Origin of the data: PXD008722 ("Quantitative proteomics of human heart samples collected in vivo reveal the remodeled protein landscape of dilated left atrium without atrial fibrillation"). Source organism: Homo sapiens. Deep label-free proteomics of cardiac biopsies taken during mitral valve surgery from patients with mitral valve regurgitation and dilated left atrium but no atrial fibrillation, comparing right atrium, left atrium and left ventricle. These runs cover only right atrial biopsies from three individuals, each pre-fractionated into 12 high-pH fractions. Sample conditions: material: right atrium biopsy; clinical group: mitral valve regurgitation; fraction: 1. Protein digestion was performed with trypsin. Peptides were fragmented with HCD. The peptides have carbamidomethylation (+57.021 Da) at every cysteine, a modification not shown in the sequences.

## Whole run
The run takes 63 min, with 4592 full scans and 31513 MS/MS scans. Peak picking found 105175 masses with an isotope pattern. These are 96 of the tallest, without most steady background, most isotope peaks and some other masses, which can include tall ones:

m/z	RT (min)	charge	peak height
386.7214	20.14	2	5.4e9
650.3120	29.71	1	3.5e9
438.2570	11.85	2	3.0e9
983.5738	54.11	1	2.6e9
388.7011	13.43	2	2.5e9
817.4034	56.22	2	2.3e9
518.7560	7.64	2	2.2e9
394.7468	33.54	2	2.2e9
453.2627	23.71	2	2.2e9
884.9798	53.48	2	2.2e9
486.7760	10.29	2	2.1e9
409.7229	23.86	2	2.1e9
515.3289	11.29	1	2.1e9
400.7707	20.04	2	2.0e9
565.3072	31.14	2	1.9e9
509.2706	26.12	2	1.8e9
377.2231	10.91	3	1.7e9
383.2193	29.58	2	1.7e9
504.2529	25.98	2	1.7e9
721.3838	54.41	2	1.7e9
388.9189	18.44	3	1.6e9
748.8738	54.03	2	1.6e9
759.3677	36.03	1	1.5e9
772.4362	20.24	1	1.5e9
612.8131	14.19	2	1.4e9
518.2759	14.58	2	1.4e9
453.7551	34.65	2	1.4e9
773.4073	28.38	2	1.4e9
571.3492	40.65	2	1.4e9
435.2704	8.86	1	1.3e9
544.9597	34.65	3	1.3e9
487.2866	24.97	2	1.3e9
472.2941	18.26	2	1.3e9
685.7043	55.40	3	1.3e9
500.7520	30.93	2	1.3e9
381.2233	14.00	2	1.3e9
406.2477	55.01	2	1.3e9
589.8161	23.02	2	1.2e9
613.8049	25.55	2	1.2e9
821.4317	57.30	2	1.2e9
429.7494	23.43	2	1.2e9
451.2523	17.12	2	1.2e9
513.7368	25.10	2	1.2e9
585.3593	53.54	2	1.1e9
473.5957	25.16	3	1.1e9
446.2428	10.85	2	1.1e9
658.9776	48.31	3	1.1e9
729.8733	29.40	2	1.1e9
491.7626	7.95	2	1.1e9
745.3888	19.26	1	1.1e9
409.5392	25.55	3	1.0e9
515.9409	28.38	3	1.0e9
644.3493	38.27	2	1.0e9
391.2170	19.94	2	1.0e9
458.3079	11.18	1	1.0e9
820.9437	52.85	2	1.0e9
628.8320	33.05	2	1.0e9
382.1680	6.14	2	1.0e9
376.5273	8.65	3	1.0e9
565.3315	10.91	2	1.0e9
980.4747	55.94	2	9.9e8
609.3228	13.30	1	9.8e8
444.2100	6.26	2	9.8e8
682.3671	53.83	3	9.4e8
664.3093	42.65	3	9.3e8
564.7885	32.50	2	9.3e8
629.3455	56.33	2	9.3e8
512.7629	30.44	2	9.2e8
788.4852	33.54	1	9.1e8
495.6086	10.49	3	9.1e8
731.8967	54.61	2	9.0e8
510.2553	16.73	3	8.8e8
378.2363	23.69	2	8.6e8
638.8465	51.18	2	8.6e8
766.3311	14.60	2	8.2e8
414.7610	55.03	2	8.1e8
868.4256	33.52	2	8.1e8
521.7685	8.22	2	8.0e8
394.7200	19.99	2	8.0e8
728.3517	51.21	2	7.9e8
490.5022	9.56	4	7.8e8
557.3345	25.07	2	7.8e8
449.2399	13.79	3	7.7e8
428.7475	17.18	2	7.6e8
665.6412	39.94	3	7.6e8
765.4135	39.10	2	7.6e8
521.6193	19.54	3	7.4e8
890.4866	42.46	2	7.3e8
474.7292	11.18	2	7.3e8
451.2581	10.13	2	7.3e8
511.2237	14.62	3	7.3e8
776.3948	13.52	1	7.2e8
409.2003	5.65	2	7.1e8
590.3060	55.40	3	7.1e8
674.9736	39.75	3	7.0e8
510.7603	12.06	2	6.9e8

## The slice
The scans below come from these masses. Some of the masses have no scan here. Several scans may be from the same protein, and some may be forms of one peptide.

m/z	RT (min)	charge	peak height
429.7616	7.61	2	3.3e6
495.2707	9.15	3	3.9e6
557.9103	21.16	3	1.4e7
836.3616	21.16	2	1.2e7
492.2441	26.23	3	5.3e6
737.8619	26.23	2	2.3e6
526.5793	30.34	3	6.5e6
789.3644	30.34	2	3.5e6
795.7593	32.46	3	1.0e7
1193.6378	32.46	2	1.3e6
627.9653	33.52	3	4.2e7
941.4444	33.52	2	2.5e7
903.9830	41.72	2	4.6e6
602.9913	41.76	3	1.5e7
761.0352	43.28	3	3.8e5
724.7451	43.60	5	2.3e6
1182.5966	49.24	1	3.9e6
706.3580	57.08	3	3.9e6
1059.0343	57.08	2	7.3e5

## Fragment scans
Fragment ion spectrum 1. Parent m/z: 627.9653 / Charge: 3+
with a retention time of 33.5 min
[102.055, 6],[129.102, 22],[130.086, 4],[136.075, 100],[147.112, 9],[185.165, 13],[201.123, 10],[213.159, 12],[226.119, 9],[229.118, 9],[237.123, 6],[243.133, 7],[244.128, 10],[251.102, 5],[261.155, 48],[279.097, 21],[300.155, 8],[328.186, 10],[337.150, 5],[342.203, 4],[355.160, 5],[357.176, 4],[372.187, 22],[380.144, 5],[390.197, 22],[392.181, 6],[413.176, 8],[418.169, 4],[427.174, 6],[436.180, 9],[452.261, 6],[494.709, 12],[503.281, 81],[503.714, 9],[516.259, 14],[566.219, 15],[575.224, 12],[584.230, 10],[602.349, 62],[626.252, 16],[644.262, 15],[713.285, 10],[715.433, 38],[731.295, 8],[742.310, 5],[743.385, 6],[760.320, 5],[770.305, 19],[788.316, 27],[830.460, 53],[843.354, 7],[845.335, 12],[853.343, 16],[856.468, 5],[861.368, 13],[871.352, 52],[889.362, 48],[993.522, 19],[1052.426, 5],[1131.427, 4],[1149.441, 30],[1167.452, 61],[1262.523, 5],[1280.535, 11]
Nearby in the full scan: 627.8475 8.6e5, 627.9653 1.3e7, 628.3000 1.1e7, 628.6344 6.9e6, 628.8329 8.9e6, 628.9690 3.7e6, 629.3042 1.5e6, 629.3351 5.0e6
Identified fragments: y1 at 147.11, y2 at 261.16, y3 at 390.20, y4 at 503.28, y5 at 602.35, y6 at 715.43, y7 at 830.46, y8 at 993.52, b6 at 644.26, b7 at 731.30, b8 at 788.32, b9 at 889.36, b10 at 1052.43, b11 at 1167.45, b11++ at 584.23, b12 at 1280.54, y1-H2O at 129.10, y1-NH3 at 130.09, y2-NH3 at 244.13, y3-H2O at 372.19, b6-H2O at 626.25, b7-H2O at 713.29, b8-H2O at 770.31, b9-H2O at 871.35, b9-H2O++ at 436.18, b11-H2O at 1149.44, b11-H2O++ at 575.22, b12-H2O at 1262.52, a1 at 102.06, a8 at 760.32, a9 at 861.37, internal LV-CO at 185.17, internal DL-CO at 201.12, internal LV at 213.16, internal DL at 229.12, internal LE at 243.13, internal YD-CO at 251.10, internal YD at 279.10, internal DLV at 328.19, internal VLE at 342.20, internal LEN at 357.18, internal TYD at 380.14, internal YDL at 392.18, Imm-Y at 136.08
Shortlist:
1. EADRGDSGTYDLVLENK	confident
From: Titin (TTN, Q8WZ42)

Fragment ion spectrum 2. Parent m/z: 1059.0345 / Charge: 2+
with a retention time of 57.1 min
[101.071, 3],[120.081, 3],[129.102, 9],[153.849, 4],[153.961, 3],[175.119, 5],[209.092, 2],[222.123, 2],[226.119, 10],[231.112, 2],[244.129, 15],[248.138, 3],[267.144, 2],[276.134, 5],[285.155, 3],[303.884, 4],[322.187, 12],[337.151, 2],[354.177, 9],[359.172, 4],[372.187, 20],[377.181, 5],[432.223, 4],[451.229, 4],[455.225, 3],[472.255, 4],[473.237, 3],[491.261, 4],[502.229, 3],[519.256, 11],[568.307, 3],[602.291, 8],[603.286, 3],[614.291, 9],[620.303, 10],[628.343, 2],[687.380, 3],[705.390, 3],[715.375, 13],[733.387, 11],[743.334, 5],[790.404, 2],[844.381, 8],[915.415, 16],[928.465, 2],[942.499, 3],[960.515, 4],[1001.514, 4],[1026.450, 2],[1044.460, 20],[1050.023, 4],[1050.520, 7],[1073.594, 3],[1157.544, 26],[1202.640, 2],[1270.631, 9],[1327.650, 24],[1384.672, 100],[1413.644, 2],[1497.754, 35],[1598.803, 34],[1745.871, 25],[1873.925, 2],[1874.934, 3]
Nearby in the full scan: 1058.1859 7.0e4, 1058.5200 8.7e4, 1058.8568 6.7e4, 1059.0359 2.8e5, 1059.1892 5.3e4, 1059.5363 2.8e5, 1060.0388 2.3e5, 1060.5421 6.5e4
Identified fragments: y1 at 175.12, y2 at 322.19, y3 at 451.23, y4 at 614.29, y5 at 743.33, y6 at 844.38, y7 at 915.42, y8 at 1044.46, y9 at 1157.54, y10 at 1270.63, y11 at 1327.65, y12 at 1384.67, y13 at 1497.75, y14 at 1598.80, y15 at 1745.87, y16 at 1873.93, y17++ at 1001.51, b2 at 244.13, b3 at 372.19, b4 at 519.26, b5 at 620.30, b6 at 733.39, b7 at 790.40, b9 at 960.52, b10 at 1073.59, b11 at 1202.64, y8-H2O at 1026.45, y16-H2O++ at 928.47, b2-H2O at 226.12, b3-H2O at 354.18, b4-NH3 at 502.23, b5-H2O at 602.29, b6-H2O at 715.38, b9-H2O at 942.50, b12-H2O++ at 628.34, a4 at 491.26, a6 at 705.39, precursor-H2O++ at 1050.02, precursor-NH3++ at 1050.52, internal QF-CO at 248.14, internal QF at 276.13, internal QFT-H2O at 359.17, internal QFT at 377.18, Imm-Q at 101.07, Imm-F at 120.08, y16 13C at 1874.93
Shortlist:
1. DKQFTIGGLLEATEYEFR	confident
From: Titin (TTN, Q8WZ42)

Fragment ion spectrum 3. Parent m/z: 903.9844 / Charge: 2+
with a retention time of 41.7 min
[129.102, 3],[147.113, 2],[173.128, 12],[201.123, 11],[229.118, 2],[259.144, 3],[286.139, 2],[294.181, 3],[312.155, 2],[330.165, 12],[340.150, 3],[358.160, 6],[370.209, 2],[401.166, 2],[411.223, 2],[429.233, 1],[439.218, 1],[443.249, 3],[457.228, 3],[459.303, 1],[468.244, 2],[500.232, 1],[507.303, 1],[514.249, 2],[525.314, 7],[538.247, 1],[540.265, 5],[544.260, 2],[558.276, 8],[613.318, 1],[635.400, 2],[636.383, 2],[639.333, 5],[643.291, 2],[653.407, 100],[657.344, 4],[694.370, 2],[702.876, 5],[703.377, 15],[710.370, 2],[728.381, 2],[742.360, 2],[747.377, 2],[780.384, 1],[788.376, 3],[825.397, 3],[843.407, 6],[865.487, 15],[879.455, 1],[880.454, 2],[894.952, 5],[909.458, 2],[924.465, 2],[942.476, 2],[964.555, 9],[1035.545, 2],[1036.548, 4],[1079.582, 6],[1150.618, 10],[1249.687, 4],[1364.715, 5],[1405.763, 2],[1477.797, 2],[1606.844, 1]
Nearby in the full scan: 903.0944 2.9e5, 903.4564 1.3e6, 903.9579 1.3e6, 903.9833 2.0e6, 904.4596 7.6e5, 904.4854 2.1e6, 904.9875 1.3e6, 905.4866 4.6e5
Identified fragments: y1 at 147.11, y4 at 459.30, y6 at 653.41, y8 at 865.49, y9 at 964.56, y10 at 1079.58, y11 at 1150.62, y12 at 1249.69, y13 at 1364.72, y14 at 1477.80, y15 at 1606.84, b2 at 201.12, b3 at 330.17, b4 at 443.25, b5 at 558.28, b6 at 657.34, b7 at 728.38, b8 at 843.41, b9 at 942.48, y1-H2O at 129.10, y6-NH3 at 636.38, b3-H2O at 312.16, b5-H2O at 540.27, b6-H2O at 639.33, b7-H2O at 710.37, b8-H2O at 825.40, b9-H2O at 924.47, a2 at 173.13, internal VE at 229.12, internal DVA at 286.14, internal ELD-H2O at 340.15, internal ELD at 358.16, internal DVAD at 401.17, internal VELD at 457.23, internal PPRGV at 507.30
Shortlist:
1. TVELDVADVPDPPRGVK	confident
From: Titin (TTN, Q8WZ42)

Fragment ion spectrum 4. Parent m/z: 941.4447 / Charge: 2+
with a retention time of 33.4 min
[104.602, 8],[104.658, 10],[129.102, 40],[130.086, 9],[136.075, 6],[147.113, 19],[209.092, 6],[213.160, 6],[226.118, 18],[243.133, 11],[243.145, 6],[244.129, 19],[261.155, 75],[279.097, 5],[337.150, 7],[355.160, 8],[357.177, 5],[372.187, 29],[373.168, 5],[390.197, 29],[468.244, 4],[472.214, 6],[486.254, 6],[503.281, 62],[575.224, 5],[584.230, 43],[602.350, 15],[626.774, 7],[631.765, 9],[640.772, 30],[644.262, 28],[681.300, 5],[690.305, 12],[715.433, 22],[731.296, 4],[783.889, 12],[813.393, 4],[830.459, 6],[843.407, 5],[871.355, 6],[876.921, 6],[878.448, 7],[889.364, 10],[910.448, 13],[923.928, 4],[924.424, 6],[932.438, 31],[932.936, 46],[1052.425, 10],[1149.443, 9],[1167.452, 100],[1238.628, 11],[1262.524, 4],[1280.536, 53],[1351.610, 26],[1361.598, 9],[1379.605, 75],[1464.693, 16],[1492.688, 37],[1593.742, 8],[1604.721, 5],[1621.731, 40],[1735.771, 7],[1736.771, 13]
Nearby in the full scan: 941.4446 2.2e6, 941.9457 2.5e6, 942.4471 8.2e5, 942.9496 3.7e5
Same neutral mass as scan 1, in a different charge state and at about the same time. Shared peaks include that scan's b12, y1, y2, y3, y4, y5, y6 and y7.
Identified fragments: y1 at 147.11, y2 at 261.16, y3 at 390.20, y4 at 503.28, y5 at 602.35, y6 at 715.43, y7 at 830.46, y11 at 1238.63, y14++ at 783.89, y16++ at 876.92, b4 at 472.21, b6 at 644.26, b7 at 731.30, b9 at 889.36, b10 at 1052.43, b11 at 1167.45, b11++ at 584.23, b12 at 1280.54, b12++ at 640.77, b13 at 1379.61, b13++ at 690.31, b14 at 1492.69, b15 at 1621.73, b16 at 1735.77, y1-H2O at 129.10, y1-NH3 at 130.09, y2-H2O at 243.15, y2-NH3 at 244.13, y3-H2O at 372.19, y3-NH3 at 373.17, y4-NH3 at 486.25, b9-H2O at 871.36, b11-H2O at 1149.44, b11-H2O++ at 575.22, b12-H2O at 1262.52, b12-H2O++ at 631.77, b13-H2O at 1361.60, b13-H2O++ at 681.30, a13 at 1351.61, a14 at 1464.69, a15 at 1593.74, precursor-H2O++ at 932.44, precursor-NH3++ at 932.94, internal LV at 213.16, internal LE at 243.13, internal YD at 279.10, internal LEN at 357.18, Imm-Y at 136.08, b16 13C at 1736.77
Shortlist:
1. EADRGDSGTYDLVLENK	confident
From: Titin (TTN, Q8WZ42)

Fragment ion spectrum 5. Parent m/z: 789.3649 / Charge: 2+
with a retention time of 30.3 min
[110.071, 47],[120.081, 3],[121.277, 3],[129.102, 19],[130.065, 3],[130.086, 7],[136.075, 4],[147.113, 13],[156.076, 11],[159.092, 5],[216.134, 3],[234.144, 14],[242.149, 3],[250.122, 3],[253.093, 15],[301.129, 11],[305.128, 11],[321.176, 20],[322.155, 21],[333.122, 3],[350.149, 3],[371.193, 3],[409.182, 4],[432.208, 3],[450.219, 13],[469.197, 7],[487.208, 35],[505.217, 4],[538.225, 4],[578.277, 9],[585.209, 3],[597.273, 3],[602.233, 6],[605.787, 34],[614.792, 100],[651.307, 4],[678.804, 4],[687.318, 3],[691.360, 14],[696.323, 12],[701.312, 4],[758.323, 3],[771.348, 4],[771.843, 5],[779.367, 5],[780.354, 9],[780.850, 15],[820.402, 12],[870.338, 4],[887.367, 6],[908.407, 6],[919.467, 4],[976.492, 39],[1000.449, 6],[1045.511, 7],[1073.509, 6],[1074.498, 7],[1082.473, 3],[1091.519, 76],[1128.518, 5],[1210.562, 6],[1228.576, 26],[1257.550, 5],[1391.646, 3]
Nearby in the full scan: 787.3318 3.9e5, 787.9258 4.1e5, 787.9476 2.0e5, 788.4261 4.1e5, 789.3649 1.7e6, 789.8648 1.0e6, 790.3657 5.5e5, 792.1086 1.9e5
Identified fragments: y1 at 147.11, y2 at 234.14, y3 at 321.18, y4 at 450.22, y5 at 578.28, y6 at 691.36, y7 at 820.40, y8 at 919.47, y9 at 976.49, y10 at 1091.52, y11 at 1228.58, y11++ at 614.79, y12 at 1391.65, y12++ at 696.32, b2 at 350.15, b3 at 487.21, b4 at 602.23, b6 at 758.32, b7 at 887.37, b8 at 1000.45, b9 at 1128.52, b10 at 1257.55, y1-H2O at 129.10, y1-NH3 at 130.09, y2-H2O at 216.13, y4-H2O at 432.21, y10-H2O at 1073.51, y10-NH3 at 1074.50, y11-H2O at 1210.56, y11-H2O++ at 605.79, y12-H2O++ at 687.32, b3-H2O at 469.20, b4-NH3 at 585.21, b7-NH3 at 870.34, a2 at 322.16, precursor-H2O++ at 780.35, precursor-NH3++ at 780.85, internal LQ at 242.15, internal HN[Deamidated] at 253.09, internal YH at 301.13, internal ELQ at 371.19, internal HN[Deamidated]GV at 409.18, Imm-H at 110.07, Imm-Y at 136.08, Imm-W at 159.09
Shortlist:
1. WYHN[Deamidated]GVELQESSK	confident
From: Titin (TTN, Q8WZ42)

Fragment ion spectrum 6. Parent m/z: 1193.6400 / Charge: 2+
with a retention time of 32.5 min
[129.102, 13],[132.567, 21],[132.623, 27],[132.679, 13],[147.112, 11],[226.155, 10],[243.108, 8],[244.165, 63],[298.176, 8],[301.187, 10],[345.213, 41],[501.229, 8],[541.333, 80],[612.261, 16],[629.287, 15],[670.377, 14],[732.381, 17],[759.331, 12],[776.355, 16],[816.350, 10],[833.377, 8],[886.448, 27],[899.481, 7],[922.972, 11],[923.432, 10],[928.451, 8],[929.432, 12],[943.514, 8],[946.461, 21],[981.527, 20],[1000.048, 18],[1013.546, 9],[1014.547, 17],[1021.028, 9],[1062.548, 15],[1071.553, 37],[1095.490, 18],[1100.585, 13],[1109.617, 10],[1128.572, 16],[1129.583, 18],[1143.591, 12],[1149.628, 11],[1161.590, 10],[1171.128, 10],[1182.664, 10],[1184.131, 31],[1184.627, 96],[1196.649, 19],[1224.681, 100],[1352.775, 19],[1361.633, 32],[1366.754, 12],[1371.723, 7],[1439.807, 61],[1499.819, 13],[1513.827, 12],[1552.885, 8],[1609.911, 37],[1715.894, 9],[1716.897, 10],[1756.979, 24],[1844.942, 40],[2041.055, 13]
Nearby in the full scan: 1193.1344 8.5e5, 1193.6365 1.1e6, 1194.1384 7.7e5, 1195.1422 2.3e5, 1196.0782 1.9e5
Identified fragments: y1 at 147.11, y2 at 244.17, y3 at 345.21, y5 at 541.33, y6 at 670.38, y8 at 886.45, y9 at 1014.55, y11 at 1224.68, y12 at 1352.78, y13 at 1439.81, y14 at 1552.89, y15 at 1609.91, y16 at 1756.98, y18++ at 1000.05, y21++ at 1143.59, b5 at 501.23, b6 at 629.29, b7 at 776.36, b8 at 833.38, b9 at 946.46, b11 at 1161.59, b13 at 1371.72, b14 at 1499.82, b16 at 1715.89, b17 at 1844.94, b17++ at 922.97, b19 at 2041.06, b19++ at 1021.03, b20++ at 1071.55, y1-H2O at 129.10, y2-H2O at 226.16, y10-H2O at 1109.62, b6-NH3 at 612.26, b7-NH3 at 759.33, b8-NH3 at 816.35, b9-H2O at 928.45, b9-NH3 at 929.43, b20-H2O++ at 1062.55, precursor-H2O++ at 1184.13, precursor-NH3++ at 1184.63, internal NQ at 243.11, internal PVT at 298.18, b16 13C at 1716.90
Shortlist:
1. VSAENQFGISKPLKSEEPVTPK as its M+1 isotope	confident
From: Titin (TTN, Q8WZ42)

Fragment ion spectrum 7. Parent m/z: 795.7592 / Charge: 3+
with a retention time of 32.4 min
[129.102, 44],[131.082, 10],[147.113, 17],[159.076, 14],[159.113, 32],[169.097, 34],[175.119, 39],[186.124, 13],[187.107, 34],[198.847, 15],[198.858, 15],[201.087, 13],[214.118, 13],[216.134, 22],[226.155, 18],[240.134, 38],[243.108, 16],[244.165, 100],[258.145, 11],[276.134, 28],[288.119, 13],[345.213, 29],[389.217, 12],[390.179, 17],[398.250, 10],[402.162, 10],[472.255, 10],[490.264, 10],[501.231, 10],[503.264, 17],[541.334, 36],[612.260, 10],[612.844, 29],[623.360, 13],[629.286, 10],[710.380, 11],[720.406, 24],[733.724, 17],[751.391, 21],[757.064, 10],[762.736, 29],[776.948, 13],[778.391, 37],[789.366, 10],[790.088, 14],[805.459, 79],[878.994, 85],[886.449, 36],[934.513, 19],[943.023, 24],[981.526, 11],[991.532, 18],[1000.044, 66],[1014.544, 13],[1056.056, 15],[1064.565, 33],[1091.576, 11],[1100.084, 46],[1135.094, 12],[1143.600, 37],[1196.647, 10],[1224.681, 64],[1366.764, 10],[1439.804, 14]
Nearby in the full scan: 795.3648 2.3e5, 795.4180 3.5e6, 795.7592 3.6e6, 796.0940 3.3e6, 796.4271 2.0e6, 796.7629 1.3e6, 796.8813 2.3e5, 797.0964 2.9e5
Identified fragments: y1 at 147.11, y2 at 244.17, y3 at 345.21, y5 at 541.33, y8 at 886.45, y9 at 1014.54, y11 at 1224.68, y11++ at 612.84, y13 at 1439.80, y13++ at 720.41, y14++ at 776.95, y15++ at 805.46, y16++ at 878.99, y17++ at 943.02, y18++ at 1000.04, y19++ at 1064.57, y20++ at 1100.08, y20+++ at 733.72, y21++ at 1143.60, y21+++ at 762.74, b2 at 187.11, b3 at 258.15, b5 at 501.23, b6 at 629.29, y1-H2O at 129.10, y2-H2O at 226.16, y17-NH3++ at 934.51, y18-NH3++ at 991.53, y19-NH3++ at 1056.06, y20-NH3++ at 1091.58, y21-NH3++ at 1135.09, b2-H2O at 169.10, b3-H2O at 240.13, b6-NH3 at 612.26, a2 at 159.11, precursor-NH3+++ at 790.09, internal SA-CO at 131.08, internal SA at 159.08, internal AE at 201.09, internal SK at 216.13, internal NQ at 243.11, internal QF at 276.13, internal SAE at 288.12, internal NQF at 390.18, internal SAEN at 402.16
Shortlist:
1. VSAENQFGISKPLKSEEPVTPK	confident
From: Titin (TTN, Q8WZ42)

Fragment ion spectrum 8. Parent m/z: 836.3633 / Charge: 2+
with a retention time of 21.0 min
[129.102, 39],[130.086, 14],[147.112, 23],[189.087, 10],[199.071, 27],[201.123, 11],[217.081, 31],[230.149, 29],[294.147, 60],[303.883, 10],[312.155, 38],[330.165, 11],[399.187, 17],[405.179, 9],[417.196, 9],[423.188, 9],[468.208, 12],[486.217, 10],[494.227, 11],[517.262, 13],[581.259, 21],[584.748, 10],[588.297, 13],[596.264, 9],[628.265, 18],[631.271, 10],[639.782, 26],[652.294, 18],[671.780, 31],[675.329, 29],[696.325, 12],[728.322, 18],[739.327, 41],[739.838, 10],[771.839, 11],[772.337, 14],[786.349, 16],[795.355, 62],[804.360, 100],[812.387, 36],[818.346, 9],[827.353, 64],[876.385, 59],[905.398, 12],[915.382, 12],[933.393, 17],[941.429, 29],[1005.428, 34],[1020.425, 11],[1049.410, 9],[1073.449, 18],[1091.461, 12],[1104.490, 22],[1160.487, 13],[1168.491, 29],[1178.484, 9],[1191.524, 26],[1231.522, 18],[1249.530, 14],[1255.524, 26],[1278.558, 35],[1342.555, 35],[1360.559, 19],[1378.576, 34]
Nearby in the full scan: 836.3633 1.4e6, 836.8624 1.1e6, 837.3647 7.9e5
Identified fragments: y1 at 147.11, y2 at 294.15, y3 at 423.19, y4 at 494.23, y5 at 581.26, y6 at 652.29, y7 at 739.33, y8 at 876.39, y9 at 1005.43, y10 at 1168.49, y10++ at 584.75, y11 at 1255.52, y11++ at 628.27, y12 at 1342.56, y12++ at 671.78, y13++ at 728.32, y14++ at 771.84, b2 at 217.08, b3 at 330.17, b4 at 417.20, b8 at 933.39, b9 at 1020.43, b10 at 1091.46, b11 at 1178.48, b12 at 1249.53, b13 at 1378.58, y1-H2O at 129.10, y1-NH3 at 130.09, y2-CH4SO at 230.15, y3-H2O at 405.18, y5-CH4SO at 517.26, y6-CH4SO at 588.30, y7-CH4SO at 675.33, y8-CH4SO at 812.39, y9-CH4SO at 941.43, y10-CH4SO at 1104.49, y11-CH4SO at 1191.52, y11-CH4SO++ at 596.26, y12-CH4SO at 1278.56, y12-CH4SO++ at 639.78, y13-CH4SO++ at 696.33, y14-CH4SO++ at 739.84, b2-H2O at 199.07, b3-H2O at 312.16, b4-H2O at 399.19, b5-H2O at 486.22, b8-H2O at 915.38, b10-H2O at 1073.45, b11-H2O at 1160.49, b12-H2O at 1231.52, b13-H2O at 1360.56, a2 at 189.09, a8 at 905.40, precursor-CH4SO++ at 804.36, precursor-H2O++ at 827.35, internal SL at 201.12, y14++ 13C at 772.34
Shortlist:
1. ESLSSYEHSASAEM[Oxidation]K	confident
From: Titin (TTN, Q8WZ42)

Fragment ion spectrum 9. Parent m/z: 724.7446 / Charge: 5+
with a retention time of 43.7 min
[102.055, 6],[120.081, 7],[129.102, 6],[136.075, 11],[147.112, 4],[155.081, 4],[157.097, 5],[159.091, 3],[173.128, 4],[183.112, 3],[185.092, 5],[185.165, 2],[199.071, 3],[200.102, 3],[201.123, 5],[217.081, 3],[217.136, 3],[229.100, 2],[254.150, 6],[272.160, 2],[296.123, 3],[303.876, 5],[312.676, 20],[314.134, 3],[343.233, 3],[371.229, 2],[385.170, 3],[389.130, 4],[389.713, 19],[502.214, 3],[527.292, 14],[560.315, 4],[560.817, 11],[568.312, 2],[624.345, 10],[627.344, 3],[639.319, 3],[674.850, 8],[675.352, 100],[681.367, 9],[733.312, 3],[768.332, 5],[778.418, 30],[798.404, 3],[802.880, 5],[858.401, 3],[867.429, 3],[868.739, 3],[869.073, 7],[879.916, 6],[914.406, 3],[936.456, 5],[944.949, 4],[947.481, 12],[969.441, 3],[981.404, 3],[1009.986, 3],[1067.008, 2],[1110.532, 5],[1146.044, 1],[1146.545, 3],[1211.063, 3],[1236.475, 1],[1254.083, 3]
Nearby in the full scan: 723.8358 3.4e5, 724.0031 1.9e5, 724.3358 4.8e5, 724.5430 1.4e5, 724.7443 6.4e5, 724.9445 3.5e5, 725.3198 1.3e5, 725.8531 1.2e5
Identified fragments: y5 at 527.29, y6 at 624.35, y6++ at 312.68, y7 at 681.37, y8 at 778.42, y8++ at 389.71, y16++ at 879.92, y17++ at 936.46, y18++ at 1009.99, y19++ at 1067.01, y20++ at 1110.53, y21++ at 1146.04, y23++ at 1254.08, y24+++ at 868.74, b2 at 201.12, b3 at 272.16, b4 at 371.23, b7 at 627.34, b9 at 798.40, b2-H2O at 183.11, b3-H2O at 254.15, b10-H2O at 867.43, a2 at 173.13, a4 at 343.23, internal PG at 155.08, internal PS-CO at 157.10, internal PS at 185.09, internal SE-H2O at 199.07, internal AAG at 200.10, internal SE at 217.08, internal SEP-H2O at 296.12, internal SEP at 314.13, internal PSEA at 385.17, Imm-E at 102.06, Imm-F at 120.08, Imm-Y at 136.08, y24+++ 13C at 869.07, y21++ 13C at 1146.55
Shortlist:
1. VTAVNAAGNSEPSEASNFISCREPSYTPGPPSAPR as its M+2 isotope	confident
From: Titin (TTN, Q8WZ42)

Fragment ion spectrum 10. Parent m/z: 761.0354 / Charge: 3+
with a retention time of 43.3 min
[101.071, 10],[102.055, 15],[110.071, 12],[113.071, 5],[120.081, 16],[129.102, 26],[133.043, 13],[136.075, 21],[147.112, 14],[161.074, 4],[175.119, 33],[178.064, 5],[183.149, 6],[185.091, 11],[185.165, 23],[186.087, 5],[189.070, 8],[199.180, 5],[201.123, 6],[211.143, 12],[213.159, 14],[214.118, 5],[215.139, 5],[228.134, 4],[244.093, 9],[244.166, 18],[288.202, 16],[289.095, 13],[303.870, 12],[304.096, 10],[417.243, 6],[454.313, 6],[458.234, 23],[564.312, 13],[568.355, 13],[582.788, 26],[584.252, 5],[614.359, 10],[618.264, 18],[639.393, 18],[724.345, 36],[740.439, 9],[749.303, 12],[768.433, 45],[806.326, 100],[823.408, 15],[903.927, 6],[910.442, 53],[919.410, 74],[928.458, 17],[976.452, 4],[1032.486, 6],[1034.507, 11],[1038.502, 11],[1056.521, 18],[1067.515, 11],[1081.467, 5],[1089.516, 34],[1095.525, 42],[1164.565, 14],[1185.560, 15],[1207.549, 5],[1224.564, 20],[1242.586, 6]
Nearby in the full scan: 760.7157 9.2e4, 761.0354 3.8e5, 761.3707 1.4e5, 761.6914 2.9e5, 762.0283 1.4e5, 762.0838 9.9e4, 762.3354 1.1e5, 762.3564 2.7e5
Identified fragments: y1 at 175.12, y2 at 288.20, y3 at 417.24, y4 at 564.31, y5 at 724.35, y6 at 823.41, y7 at 910.44, y8 at 1038.50, y9 at 1095.53, y10 at 1224.56, b4 at 454.31, b5 at 568.36, b6 at 639.39, b7 at 768.43, b8 at 928.46, b9 at 1056.52, b10 at 1185.56, b11 at 1242.59, a7 at 740.44, Imm-Q at 101.07, Imm-E at 102.06, Imm-F at 120.08, Imm-C(cam) at 133.04
Shortlist:
1. RLLANAECQEGQSVCFEIR as its M+1 isotope	confident
From: Titin (TTN, Q8WZ42)

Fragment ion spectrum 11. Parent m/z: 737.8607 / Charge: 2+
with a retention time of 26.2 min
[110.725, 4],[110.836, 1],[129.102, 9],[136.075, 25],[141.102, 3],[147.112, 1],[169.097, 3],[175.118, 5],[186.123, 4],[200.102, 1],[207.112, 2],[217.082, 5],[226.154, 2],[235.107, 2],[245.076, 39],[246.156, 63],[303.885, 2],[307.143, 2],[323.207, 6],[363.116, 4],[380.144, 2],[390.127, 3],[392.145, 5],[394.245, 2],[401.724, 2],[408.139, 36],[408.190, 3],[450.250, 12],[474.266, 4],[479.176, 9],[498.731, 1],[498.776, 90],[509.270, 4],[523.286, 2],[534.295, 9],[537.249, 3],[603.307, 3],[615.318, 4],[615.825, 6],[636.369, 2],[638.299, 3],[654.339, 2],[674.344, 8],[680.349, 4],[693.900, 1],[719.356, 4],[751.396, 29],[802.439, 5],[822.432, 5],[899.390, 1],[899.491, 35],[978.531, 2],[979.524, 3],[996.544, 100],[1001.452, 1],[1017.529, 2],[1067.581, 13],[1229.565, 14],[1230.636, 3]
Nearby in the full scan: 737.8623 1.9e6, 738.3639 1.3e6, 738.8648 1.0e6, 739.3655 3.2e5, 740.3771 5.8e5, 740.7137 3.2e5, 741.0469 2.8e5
Identified fragments: y1 at 175.12, y2 at 246.16, y4 at 474.27, y5 at 603.31, y6 at 674.34, y7 at 802.44, y7++ at 401.72, y8 at 899.49, y8++ at 450.25, y9 at 996.54, y9++ at 498.78, y10 at 1067.58, y10++ at 534.30, y11 at 1230.64, y11++ at 615.83, y12++ at 680.35, b2 at 245.08, b3 at 408.14, b4 at 479.18, b9 at 1001.45, b11 at 1229.57, y9-H2O at 978.53, y9-NH3 at 979.52, b3-H2O at 390.13, a2 at 217.08, a3 at 380.14, internal AP-CO at 141.10, internal AP at 169.10, internal YA-CO at 207.11, internal PK at 226.15, internal YA at 235.11, internal PPK at 323.21, internal APPK at 394.25, internal PPKAE at 523.29, internal PPKAEL at 636.37, internal PKAELD at 654.34, Imm-Y at 136.08
Shortlist:
1. DEYAPPKAELDAR	confident
From: Titin (TTN, Q8WZ42)

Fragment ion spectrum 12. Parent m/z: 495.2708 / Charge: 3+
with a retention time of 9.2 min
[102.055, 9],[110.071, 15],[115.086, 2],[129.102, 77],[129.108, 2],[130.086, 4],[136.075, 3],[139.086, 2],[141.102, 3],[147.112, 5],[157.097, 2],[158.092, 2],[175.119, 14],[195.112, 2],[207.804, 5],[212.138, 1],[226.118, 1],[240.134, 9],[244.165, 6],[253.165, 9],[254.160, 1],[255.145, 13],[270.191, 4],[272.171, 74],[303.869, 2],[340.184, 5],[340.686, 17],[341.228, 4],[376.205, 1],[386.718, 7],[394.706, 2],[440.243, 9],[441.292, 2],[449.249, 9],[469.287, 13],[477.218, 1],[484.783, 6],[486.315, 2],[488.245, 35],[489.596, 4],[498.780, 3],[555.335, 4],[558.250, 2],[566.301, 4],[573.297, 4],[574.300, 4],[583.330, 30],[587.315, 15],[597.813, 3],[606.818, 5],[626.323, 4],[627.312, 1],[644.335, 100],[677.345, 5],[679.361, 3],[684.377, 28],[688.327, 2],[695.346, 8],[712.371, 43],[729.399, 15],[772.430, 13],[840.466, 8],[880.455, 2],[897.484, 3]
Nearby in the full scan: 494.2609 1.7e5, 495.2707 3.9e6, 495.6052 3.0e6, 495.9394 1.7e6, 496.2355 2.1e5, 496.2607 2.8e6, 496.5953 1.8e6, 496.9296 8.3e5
Identified fragments: y1 at 175.12, y2 at 272.17, y4 at 488.25, y5 at 587.32, y6 at 644.34, y7 at 772.43, y7++ at 386.72, b2 at 270.19, b3 at 341.23, b4 at 469.29, b5 at 583.33, b6 at 712.37, b7 at 840.47, b8 at 897.48, b8++ at 449.25, b9++ at 498.78, b11++ at 606.82, y1-NH3 at 158.09, y2-H2O at 254.16, y2-NH3 at 255.15, y6-H2O at 626.32, y6-NH3 at 627.31, y12-NH3++ at 677.35, b2-NH3 at 253.17, b5-NH3 at 566.30, b6-NH3 at 695.35, b8-NH3 at 880.46, b8-H2O++ at 440.24, b11-H2O++ at 597.81, a4 at 441.29, a5 at 555.34, a6 at 684.38, precursor-NH3+++ at 489.60, internal GV-CO at 129.10, internal GV at 157.10, Imm-E at 102.06
Shortlist:
1. IRAQNEKGVSEPR	confident
From: Titin (TTN, Q8WZ42)

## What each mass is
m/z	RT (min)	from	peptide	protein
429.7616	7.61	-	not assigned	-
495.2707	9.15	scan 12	IRAQNEKGVSEPR	TTN
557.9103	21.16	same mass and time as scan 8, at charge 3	ESLSSYEHSASAEM[Oxidation]K	TTN
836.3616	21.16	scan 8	ESLSSYEHSASAEM[Oxidation]K	TTN
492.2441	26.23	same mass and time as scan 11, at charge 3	DEYAPPKAELDAR	TTN
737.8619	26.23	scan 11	DEYAPPKAELDAR	TTN
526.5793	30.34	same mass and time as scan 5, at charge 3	WYHN[Deamidated]GVELQESSK	TTN
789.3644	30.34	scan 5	WYHN[Deamidated]GVELQESSK	TTN
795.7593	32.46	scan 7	VSAENQFGISKPLKSEEPVTPK	TTN
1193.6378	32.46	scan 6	VSAENQFGISKPLKSEEPVTPK as its M+1 isotope	TTN
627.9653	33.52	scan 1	EADRGDSGTYDLVLENK	TTN
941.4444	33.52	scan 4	EADRGDSGTYDLVLENK	TTN
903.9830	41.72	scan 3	TVELDVADVPDPPRGVK	TTN
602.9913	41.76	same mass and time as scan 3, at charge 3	TVELDVADVPDPPRGVK	TTN
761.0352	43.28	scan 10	RLLANAECQEGQSVCFEIR as its M+1 isotope	TTN
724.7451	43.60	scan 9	VTAVNAAGNSEPSEASNFISCREPSYTPGPPSAPR as its M+2 isotope	TTN
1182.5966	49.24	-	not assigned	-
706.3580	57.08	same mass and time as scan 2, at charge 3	DKQFTIGGLLEATEYEFR	TTN
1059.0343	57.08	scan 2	DKQFTIGGLLEATEYEFR	TTN

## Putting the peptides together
- Scans 1, 2, 3, 4, 5, 6, 7, 8, 9, 10, 11 and 12: 10 peptides of Titin (TTN, Q8WZ42). These scans cover residues 29966-29978, 30242-30276, 30636-30648, 31123-31139, 31229-31250, 31414-31431, 32040-32056, 32726-32744, 33334-33346 and 33450-33464 of its 34350 residues.